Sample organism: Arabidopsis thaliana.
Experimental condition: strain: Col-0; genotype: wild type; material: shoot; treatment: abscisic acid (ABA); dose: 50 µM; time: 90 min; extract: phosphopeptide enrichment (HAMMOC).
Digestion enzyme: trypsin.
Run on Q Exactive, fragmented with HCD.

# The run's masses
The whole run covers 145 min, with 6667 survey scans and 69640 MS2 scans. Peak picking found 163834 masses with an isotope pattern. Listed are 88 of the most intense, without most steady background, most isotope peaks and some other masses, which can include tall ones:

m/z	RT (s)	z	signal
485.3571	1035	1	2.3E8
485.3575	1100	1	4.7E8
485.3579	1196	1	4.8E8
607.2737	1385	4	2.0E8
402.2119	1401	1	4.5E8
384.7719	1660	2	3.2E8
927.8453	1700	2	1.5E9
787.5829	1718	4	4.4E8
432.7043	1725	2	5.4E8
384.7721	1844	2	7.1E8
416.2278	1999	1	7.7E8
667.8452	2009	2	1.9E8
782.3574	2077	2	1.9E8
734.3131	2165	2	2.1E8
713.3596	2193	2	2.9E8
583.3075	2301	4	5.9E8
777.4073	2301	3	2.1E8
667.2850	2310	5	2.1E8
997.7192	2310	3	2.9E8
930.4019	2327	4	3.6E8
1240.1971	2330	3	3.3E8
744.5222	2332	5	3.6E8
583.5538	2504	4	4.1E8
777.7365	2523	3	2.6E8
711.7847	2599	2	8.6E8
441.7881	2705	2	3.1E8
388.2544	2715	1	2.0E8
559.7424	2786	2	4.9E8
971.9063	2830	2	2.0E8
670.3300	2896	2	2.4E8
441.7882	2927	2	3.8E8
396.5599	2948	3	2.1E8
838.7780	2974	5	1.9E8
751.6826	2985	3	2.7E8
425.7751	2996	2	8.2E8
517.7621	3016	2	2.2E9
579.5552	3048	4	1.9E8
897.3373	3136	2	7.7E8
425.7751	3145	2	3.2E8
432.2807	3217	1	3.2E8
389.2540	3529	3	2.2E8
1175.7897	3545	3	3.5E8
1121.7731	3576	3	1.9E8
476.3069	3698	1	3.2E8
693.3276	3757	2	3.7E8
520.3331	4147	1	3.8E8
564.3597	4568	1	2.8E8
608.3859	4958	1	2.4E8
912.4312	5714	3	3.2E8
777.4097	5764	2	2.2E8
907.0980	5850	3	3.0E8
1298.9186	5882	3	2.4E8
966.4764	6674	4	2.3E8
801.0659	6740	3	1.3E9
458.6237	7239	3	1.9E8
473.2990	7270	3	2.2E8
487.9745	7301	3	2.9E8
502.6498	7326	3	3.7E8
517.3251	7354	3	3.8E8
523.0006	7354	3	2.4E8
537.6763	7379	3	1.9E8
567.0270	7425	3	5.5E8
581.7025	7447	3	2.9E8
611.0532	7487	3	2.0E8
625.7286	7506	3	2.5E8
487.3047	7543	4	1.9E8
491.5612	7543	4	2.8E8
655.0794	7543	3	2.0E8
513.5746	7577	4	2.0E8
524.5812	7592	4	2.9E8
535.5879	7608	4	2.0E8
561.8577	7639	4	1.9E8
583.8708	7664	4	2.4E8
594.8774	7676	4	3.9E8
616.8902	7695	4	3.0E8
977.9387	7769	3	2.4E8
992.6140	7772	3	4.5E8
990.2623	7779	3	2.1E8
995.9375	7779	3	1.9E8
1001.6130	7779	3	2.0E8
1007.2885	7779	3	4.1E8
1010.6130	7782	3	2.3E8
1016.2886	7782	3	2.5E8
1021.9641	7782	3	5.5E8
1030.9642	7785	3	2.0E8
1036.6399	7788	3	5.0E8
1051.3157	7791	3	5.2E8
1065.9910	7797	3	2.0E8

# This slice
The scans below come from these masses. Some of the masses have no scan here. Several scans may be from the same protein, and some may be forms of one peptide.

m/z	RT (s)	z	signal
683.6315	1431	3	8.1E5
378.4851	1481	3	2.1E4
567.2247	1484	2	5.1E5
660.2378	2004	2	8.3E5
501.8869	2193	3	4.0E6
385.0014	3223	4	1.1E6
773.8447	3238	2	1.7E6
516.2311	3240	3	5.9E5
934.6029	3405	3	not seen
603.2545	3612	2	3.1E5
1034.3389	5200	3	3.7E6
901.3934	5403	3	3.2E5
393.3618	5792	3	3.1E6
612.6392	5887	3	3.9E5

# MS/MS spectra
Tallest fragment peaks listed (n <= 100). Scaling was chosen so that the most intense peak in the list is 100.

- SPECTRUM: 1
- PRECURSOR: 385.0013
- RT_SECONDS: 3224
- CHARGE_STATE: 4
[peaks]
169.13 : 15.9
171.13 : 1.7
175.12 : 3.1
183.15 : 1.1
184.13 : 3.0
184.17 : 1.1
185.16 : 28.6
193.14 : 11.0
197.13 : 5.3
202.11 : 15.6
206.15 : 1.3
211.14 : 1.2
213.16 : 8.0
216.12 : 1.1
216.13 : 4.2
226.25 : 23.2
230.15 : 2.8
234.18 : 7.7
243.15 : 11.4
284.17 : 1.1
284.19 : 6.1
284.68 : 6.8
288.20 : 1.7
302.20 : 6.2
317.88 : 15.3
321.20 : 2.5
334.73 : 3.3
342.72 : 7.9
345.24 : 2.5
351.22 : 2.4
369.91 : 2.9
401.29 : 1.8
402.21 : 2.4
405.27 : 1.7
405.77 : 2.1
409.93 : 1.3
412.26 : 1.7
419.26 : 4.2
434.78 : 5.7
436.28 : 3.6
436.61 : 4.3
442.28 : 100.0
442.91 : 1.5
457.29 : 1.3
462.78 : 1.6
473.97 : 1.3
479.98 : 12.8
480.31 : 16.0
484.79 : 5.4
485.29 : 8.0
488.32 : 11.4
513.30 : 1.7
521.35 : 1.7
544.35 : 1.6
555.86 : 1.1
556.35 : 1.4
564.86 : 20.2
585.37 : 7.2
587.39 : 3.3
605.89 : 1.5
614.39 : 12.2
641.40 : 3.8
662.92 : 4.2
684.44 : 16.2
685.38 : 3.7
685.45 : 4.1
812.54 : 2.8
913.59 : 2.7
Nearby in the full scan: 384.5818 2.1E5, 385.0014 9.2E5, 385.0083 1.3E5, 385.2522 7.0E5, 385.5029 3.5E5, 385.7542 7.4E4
Peak annotations: y12+++ 442.28, a2 185.16, y10++ 564.86, y6 684.44, y13+++ isotope 480.31, internal-PV-CO 169.13, y13+++ 479.98, y11++ 614.39, y4 488.32, b2 213.16, y6++ 342.72, internal-PV 197.13, internal-SK 216.13, y12++ 662.92, internal-PVSKTK 641.40, y5 587.39, y1 175.12, y7 812.54, internal-KT 230.15, y8 913.59, y3 401.29, internal-PVSK 412.26, y9++ 521.35, internal-PVSKT 513.30, y2 288.20, y10-H2O++ isotope 556.35, y8++ 457.29, y11+++ 409.93, internal-LP 211.14, y10-H2O++ 555.86, internal-LP-CO 183.15
Proposed sequence: VLPVSKTKPVSLIR
P(correct): 99%
From: Pyridoxal phosphate homeostasis protein (F10M23.200, Q9SZ26)

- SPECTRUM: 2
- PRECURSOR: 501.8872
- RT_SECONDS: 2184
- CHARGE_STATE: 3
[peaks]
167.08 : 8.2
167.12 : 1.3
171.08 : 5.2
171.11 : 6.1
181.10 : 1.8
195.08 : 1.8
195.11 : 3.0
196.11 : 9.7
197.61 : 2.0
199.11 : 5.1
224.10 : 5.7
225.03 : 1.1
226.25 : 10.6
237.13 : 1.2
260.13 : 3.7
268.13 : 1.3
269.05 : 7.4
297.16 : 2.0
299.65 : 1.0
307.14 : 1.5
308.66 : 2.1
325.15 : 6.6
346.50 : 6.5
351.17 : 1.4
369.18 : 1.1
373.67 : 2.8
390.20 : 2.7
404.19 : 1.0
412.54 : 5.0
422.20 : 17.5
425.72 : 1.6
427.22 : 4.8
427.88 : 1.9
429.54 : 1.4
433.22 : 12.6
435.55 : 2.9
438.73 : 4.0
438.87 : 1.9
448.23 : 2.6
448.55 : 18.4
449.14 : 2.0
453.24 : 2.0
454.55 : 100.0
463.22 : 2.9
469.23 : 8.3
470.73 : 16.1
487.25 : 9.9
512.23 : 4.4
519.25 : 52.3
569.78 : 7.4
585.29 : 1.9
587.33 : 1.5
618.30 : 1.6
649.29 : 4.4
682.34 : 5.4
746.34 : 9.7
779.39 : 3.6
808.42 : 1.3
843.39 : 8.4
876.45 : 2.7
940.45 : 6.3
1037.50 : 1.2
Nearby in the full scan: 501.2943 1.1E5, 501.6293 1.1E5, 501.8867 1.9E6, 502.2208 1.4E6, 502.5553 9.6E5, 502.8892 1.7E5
Peak annotations: -
Proposed sequence: not identified

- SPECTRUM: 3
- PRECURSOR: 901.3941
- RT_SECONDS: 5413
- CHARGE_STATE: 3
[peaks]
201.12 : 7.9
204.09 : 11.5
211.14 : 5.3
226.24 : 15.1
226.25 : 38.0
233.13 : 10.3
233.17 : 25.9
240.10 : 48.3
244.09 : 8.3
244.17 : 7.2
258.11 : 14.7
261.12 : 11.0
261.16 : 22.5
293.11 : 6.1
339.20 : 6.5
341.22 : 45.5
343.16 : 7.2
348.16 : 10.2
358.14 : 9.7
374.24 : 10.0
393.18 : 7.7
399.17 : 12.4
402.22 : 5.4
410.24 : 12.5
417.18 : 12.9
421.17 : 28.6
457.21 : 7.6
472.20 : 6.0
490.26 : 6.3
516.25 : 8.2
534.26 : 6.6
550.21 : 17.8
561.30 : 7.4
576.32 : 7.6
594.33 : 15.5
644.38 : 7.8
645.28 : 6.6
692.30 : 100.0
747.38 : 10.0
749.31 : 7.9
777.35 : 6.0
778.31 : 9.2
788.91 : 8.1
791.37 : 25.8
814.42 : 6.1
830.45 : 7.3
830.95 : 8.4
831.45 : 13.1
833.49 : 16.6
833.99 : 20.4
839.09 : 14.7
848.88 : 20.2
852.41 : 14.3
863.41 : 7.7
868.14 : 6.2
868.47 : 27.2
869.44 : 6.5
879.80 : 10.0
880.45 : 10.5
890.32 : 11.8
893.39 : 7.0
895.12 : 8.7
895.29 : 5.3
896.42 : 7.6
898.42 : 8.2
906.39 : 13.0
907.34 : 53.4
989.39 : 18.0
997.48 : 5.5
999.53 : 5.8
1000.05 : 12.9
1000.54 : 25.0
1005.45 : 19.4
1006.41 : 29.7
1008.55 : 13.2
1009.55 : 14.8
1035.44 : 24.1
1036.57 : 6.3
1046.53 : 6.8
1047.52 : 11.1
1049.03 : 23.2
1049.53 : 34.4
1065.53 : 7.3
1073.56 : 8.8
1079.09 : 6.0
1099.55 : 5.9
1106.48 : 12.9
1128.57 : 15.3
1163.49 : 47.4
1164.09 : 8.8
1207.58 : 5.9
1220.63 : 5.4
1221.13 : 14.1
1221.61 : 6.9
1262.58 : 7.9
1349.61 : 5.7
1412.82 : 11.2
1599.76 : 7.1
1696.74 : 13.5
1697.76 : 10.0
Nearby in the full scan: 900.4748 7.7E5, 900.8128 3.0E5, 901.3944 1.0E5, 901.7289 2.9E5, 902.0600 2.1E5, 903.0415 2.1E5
Peak annotations: y6 692.30, b7 907.34, b2-H2O 240.10, y11 1163.49, y3 341.22, b8 1006.41, b3 421.17, y7 791.37, y9 1035.44, y16++ 848.88, b8-NH3 989.39, b4 550.21, y6-H3PO4 594.33, b2 258.11, y16 1696.74, y10 1106.48, y4-H3PO4 410.24, b7-NH3 890.32, internal-PY 261.12, internal-PY-CO 233.13, internal-PYS 348.16, internal-ENN 358.14, b6 778.31, internal-EN 244.09, y17++ 898.42, y12 1262.58, a3 393.18, internal-NNEV 457.21, y11-H3PO4 1065.53, internal-NEV 343.16, y2 244.17, internal-PYSSV 534.26, internal-YE 293.11, y13 1349.61
Proposed sequence: [Acetyl]-SQYENNEVPYSSVGADEVPSS[Phospho]PPK
P(correct): 95%
From: Probable polyamine transporter At1g31830 (At1g31830, Q9C6S5)

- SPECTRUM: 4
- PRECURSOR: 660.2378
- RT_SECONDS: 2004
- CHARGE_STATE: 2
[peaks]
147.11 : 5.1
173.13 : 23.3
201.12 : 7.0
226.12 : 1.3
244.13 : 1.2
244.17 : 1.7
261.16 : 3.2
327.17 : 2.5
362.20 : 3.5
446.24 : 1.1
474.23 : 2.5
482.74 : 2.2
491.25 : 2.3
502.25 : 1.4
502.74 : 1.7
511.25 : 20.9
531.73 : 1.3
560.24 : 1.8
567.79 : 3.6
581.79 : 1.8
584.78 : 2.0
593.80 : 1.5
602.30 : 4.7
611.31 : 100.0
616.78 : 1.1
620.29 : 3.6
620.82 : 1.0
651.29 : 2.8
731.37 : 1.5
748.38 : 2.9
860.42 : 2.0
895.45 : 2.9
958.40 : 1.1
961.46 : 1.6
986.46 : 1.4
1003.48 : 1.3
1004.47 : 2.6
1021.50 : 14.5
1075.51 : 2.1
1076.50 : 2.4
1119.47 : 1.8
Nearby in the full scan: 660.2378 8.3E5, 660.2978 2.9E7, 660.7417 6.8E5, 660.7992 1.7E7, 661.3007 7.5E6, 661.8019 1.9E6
Peak annotations: y1 147.11, y2 244.17, y4-H2O 446.24
Proposed sequence: [Acetyl]-GDSEDET[Phospho]GYPK
P(correct): 45%
Not ruled out: [Acetyl]-GDS[Phospho]EDETGYPK 10%
From: Myb/SANT-like DNA-binding domain-containing protein (AXX17_At3g26460, A0A178VAR5), if the peptide is right

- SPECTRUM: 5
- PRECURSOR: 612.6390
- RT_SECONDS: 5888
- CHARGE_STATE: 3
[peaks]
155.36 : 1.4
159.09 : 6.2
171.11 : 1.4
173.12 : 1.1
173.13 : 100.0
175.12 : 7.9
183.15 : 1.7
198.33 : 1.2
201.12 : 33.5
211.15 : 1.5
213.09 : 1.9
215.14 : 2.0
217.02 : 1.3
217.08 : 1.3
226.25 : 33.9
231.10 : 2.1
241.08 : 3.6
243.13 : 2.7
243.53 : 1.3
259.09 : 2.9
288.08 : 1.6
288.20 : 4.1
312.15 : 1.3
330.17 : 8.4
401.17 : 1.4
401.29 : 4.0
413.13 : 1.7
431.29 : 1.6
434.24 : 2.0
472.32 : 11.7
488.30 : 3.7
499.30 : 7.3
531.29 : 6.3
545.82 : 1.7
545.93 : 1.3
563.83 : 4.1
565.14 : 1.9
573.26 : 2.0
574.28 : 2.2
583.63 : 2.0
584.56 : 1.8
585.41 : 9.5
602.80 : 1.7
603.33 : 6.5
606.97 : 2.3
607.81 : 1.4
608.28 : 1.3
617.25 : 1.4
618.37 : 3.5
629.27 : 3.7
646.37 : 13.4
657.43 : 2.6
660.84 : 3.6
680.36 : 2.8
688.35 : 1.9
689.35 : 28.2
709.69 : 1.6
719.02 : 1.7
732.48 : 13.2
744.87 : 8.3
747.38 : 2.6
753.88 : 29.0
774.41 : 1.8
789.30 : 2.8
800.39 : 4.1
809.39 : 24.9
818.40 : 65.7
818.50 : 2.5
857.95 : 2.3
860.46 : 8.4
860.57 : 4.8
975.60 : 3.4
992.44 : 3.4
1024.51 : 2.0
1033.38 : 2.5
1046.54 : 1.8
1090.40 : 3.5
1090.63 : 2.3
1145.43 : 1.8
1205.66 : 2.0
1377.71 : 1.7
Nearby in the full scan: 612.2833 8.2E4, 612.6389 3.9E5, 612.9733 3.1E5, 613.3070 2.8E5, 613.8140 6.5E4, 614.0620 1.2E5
Peak annotations: a2 173.13, y14++ 818.40, b2 201.12, y13++ 753.88, y12++ 689.35, y14-H2O++ 809.39, y6 732.48, y4 472.32, y5 585.41, b3 330.17, y13-H2O++ 744.87, y1 175.12, y10++ 603.33, y7 860.57, y2 288.20, y3 401.29, y8++ 488.30, y11++ 660.84, internal-EE-H2O 241.08, y8 975.60, internal-EE 259.09, internal-LE 243.13, y9 1090.63, internal-EE-CO 231.10, y10 1205.66, internal-LE-CO 215.14, y15+++ 583.63, y9++ 545.82, y12 1377.71, internal-GDD 288.08, b11-H2O++ 617.25, b3-H2O 312.15, y14+++ 545.93
Proposed sequence: SLEEGDDDDKFLALLR
P(correct): 99%
From: Annexin D1 (ANN1, Q9SYT0)

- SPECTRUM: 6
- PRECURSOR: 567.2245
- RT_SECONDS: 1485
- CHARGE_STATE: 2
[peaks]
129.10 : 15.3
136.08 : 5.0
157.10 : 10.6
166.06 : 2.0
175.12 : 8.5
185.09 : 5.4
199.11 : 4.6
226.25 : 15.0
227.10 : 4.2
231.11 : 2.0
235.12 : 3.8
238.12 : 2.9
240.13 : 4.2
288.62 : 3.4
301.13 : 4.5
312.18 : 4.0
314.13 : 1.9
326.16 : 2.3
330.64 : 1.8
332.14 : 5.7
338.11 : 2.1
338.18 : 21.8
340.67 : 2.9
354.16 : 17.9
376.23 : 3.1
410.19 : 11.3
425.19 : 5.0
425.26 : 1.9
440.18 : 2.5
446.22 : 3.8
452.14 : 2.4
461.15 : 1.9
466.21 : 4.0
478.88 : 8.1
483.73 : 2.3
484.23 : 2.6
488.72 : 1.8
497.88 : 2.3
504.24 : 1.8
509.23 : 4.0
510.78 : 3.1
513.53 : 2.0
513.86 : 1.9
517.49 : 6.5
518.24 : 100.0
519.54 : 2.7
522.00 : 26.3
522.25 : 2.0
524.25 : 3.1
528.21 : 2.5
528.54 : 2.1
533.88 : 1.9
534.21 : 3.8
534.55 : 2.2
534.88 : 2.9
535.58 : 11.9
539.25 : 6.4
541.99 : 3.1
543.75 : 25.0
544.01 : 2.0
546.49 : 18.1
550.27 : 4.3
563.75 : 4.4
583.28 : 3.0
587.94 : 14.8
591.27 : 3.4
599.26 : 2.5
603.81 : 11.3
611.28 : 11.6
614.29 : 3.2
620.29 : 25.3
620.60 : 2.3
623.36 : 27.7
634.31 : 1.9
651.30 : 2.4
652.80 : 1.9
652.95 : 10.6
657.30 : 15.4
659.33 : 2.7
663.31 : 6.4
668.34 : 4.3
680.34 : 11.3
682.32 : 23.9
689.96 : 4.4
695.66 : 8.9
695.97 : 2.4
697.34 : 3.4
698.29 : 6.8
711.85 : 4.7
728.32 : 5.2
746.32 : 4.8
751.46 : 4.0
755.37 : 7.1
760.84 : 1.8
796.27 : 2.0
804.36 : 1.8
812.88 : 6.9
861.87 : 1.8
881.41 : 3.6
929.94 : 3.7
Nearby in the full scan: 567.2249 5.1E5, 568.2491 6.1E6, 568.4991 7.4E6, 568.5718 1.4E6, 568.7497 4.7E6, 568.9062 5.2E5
Peak annotations: precursor-H3PO4++ 518.24, y6 682.32, y2 338.18, b3-H3PO4 354.16, y5 611.28, y7++ 410.19, y1 175.12, b7-H3PO4 698.29, b4-H3PO4 425.19, Y immonium 136.08, y4 524.25, y8++ isotope 484.23, b3 452.14, y8++ 483.73, b7 796.27
Proposed sequence: S[Phospho]FHASGEYR
P(correct): 99%
From: Putative 1-phosphatidylinositol-3-phosphate 5-kinase FAB1C (FAB1C, Q9SSJ8)

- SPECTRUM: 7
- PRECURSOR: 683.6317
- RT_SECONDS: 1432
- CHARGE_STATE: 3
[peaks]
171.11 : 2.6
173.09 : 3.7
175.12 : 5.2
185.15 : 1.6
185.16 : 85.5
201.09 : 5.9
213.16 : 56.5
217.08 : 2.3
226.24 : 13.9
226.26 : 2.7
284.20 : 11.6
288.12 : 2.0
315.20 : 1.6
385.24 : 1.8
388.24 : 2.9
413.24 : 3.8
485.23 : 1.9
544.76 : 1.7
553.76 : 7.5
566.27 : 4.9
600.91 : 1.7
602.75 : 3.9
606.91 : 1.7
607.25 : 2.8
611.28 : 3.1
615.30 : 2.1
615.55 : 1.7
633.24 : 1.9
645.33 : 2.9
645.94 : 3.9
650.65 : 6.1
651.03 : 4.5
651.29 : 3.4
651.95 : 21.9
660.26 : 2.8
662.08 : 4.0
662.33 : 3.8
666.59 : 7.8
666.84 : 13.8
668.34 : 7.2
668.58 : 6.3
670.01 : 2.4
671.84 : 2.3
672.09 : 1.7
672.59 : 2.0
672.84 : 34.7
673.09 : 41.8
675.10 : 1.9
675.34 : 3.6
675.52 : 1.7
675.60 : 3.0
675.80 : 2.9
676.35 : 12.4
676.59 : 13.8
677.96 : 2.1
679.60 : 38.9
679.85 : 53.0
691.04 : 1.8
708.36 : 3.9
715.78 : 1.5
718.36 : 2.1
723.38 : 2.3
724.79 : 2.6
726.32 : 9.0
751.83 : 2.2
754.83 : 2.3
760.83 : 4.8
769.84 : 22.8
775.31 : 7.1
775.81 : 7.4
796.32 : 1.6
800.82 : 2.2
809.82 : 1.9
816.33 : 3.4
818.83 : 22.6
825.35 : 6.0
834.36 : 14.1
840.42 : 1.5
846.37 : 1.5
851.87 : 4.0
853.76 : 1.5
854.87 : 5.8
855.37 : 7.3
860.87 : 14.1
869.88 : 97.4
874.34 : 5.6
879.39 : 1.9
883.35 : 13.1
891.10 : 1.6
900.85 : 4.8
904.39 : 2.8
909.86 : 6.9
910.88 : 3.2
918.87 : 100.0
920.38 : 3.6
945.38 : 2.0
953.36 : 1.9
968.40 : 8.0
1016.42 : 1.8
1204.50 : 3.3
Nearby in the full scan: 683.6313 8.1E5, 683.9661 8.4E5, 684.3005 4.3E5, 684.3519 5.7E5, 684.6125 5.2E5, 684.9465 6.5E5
Peak annotations: y17++ 918.87, y17-H3PO4++ 869.88, a2 185.16, b2 213.16, y15-H3PO4++ 769.84, y15++ 818.83, y16-H3PO4++ 834.36, y16++ 883.35, b3 284.20, y14-H3PO4++ 726.32, y18++ 968.40, y11-H3PO4++ 553.76, y14++ isotope 775.81, y14++ 775.31, y17-H2O++ 909.86, internal-AE 201.09, y16-H2O++ 874.34, y1 175.12, y11++ 602.75, b4 413.24, internal-TA 173.09, y7 816.33, y11 1204.50, y12-H3PO4++ 611.28, y3 388.24, y13-H3PO4++ 675.80, y12++ 660.26, internal-VA 171.11, y13++ 724.79, internal-ES 217.08, y7-H3PO4 718.36, internal-AES 288.12, y8 945.38, y15-H2O++ 809.82, y9 1016.42, a4 385.24, y13-H2O++ 715.78
Proposed sequence: IVAESTEDSTAESSSS[Phospho]GRR
P(correct): 30%
Not ruled out: IVAESTEDSTAESSS[Phospho]SGRR 25%; IVAESTEDSTAESS[Phospho]SSGRR 20%; IVAESTEDSTAES[Phospho]SSSGRR 20%
From: Cryptochrome-1 (CRY1, Q43125)

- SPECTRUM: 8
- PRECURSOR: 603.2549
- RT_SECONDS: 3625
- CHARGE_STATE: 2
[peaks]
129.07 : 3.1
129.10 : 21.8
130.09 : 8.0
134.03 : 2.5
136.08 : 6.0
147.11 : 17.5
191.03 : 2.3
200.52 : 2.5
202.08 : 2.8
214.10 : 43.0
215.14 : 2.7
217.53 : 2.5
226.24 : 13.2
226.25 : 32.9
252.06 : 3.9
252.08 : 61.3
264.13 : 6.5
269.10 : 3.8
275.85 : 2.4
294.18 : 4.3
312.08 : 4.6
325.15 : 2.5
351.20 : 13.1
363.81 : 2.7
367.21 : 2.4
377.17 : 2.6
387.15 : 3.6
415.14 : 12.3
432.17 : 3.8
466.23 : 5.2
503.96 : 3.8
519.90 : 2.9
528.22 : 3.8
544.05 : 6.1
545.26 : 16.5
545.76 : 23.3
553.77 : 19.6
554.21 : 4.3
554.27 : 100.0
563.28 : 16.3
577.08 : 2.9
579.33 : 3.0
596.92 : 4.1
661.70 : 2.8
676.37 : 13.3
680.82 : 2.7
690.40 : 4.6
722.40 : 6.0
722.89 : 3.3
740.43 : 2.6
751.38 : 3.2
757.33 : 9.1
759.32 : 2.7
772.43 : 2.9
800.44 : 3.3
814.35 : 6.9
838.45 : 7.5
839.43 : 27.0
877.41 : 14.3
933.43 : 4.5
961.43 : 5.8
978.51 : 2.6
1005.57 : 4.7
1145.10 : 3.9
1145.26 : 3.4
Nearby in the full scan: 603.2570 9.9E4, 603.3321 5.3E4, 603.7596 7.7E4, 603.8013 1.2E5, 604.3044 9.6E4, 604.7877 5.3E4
Peak annotations: y4 554.27, y1-H2O 129.10, y1 147.11, y1-NH3 130.09, b9-H3PO4 814.35, b10-H3PO4 961.43, y2 294.18
Proposed sequence: KGS[Phospho]GQGGMEFK
P(correct): 35%
From: Cysteine-rich receptor-like protein kinase 37 (CRK37, Q9XEC7), if the peptide is right

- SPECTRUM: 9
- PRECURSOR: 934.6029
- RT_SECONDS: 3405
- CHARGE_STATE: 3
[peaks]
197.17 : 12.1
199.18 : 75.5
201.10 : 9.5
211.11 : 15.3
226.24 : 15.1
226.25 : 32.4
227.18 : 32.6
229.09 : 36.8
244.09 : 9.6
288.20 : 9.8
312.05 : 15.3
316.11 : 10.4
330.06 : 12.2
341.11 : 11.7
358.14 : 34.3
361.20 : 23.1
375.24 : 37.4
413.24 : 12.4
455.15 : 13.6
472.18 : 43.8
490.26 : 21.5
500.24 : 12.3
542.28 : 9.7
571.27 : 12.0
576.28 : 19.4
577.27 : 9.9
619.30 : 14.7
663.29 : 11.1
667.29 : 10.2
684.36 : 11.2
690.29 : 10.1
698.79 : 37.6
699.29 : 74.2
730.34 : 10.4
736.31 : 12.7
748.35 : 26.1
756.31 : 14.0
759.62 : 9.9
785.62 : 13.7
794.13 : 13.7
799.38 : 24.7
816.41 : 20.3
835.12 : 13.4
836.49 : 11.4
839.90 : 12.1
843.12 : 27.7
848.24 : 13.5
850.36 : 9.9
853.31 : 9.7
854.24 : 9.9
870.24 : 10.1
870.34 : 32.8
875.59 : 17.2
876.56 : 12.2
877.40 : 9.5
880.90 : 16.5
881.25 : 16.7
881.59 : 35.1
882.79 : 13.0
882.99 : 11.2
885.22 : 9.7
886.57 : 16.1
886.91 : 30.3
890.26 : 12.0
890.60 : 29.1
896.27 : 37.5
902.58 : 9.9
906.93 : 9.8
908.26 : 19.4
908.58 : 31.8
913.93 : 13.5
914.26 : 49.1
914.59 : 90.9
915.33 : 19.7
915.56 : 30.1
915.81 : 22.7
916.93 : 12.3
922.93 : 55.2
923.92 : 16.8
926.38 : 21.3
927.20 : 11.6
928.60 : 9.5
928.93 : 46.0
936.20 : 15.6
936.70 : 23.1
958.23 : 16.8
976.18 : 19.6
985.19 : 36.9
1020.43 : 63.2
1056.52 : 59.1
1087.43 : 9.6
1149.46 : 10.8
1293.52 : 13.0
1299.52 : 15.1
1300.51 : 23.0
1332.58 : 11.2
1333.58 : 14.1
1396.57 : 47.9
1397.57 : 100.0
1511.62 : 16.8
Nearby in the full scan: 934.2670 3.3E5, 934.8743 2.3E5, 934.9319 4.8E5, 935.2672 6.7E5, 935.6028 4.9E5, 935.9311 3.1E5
Peak annotations: -
Proposed sequence: none found

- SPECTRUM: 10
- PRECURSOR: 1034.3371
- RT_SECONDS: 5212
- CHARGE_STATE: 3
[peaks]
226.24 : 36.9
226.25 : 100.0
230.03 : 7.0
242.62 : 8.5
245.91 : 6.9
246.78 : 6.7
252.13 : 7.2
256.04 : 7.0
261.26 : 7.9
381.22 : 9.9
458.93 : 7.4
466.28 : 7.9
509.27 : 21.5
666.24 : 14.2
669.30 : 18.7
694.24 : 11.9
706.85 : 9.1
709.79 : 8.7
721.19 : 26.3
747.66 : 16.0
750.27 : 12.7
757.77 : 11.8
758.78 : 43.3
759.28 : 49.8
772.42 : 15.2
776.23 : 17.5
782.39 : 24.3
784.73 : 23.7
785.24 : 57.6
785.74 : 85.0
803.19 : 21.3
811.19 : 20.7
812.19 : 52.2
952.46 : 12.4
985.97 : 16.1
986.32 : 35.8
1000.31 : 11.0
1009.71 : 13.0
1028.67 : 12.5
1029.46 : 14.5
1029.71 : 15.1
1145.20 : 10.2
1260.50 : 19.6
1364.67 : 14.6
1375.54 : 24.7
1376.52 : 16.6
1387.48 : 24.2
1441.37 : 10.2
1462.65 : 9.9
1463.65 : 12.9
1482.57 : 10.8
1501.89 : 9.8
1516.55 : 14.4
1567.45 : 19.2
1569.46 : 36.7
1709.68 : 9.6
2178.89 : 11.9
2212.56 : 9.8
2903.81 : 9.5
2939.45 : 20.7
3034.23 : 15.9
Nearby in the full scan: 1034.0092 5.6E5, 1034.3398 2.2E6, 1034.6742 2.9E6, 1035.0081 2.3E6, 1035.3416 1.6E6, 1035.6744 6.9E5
Peak annotations: -
Proposed sequence: unassigned

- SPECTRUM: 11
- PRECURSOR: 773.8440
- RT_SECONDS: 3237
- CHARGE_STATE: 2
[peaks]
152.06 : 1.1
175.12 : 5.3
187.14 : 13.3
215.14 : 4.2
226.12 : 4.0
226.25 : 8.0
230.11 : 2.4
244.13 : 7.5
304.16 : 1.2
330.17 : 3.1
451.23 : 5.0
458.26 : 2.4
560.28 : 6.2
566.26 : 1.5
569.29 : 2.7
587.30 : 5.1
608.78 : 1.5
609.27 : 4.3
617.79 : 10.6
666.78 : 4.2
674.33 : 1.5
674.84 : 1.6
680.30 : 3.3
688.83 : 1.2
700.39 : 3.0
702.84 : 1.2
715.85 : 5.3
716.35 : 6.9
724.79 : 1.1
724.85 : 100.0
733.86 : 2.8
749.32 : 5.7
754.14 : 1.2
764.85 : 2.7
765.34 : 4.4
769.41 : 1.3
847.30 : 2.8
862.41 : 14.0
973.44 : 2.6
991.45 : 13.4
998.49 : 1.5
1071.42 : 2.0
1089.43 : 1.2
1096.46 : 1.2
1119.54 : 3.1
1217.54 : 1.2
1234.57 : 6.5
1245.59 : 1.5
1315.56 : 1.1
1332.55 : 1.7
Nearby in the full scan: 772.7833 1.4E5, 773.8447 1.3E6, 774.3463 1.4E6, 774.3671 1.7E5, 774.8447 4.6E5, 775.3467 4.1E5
Peak annotations: precursor-H3PO4++ 724.85, y7-H3PO4 862.41, y8-H3PO4 991.45, a2 187.14, y10-H3PO4++ 617.79, internal-DK 244.13, y10-H3PO4 1234.57, y9-H3PO4++ 560.28, y6-H3PO4 749.32, y1 175.12, b5 587.30, y3 451.23, precursor-H2O++ isotope 765.34, y9++ 609.27, y10++ 666.78, b2 215.14, y5 680.30, b3 330.17, y9-H3PO4 1119.54, b6 700.39, y6 847.30, b5-H2O 569.29, precursor-H2O++ 764.85, b4 458.26, y8-H2O 1071.42, y10 1332.55, y11-H3PO4++ isotope 674.84, y11-H3PO4++ 674.33, b9-H3PO4 998.49, y4 566.26, b7-H3PO4 769.41, b9 1096.46, y8 1089.43, y2 304.16
Proposed sequence: TLDKELS[Phospho]NDFER
P(correct): 99%
From: Annexin D1 (ANN1, Q9SYT0)

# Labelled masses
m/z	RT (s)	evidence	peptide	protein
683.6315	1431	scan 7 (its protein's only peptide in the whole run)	IVAESTEDSTAESSSS[Phospho]GRR (site uncertain)	CRY1 (rests on one peptide)
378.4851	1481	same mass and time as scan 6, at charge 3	S[Phospho]FHASGEYR	FAB1C
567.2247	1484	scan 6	S[Phospho]FHASGEYR	FAB1C
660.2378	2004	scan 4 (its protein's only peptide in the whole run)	[Acetyl]-GDSEDET[Phospho]GYPK (only a guess)	Myb/SANT-like DNA-binding domain-containing protein (A0A178VAR5), if the peptide is right (rests on one peptide)
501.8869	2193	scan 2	unassigned	-
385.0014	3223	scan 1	VLPVSKTKPVSLIR	F10M23.200
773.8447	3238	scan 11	TLDKELS[Phospho]NDFER	ANN1
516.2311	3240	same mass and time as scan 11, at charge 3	TLDKELS[Phospho]NDFER	ANN1
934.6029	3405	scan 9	unassigned	-
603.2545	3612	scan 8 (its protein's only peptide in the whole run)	KGS[Phospho]GQGGMEFK (only a guess)	CRK37, if the peptide is right (rests on one peptide)
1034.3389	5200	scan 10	unassigned	-
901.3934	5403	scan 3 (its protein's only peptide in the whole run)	[Acetyl]-SQYENNEVPYSSVGADEVPSS[Phospho]PPK	At1g31830 (rests on one peptide)
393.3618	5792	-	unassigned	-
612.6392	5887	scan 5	SLEEGDDDDKFLALLR	ANN1

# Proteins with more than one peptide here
- Scans 5 and 11: 2 peptides of Annexin D1 (ANN1, Q9SYT0). These scans cover residues 64-75 and 219-234 of its 317 residues.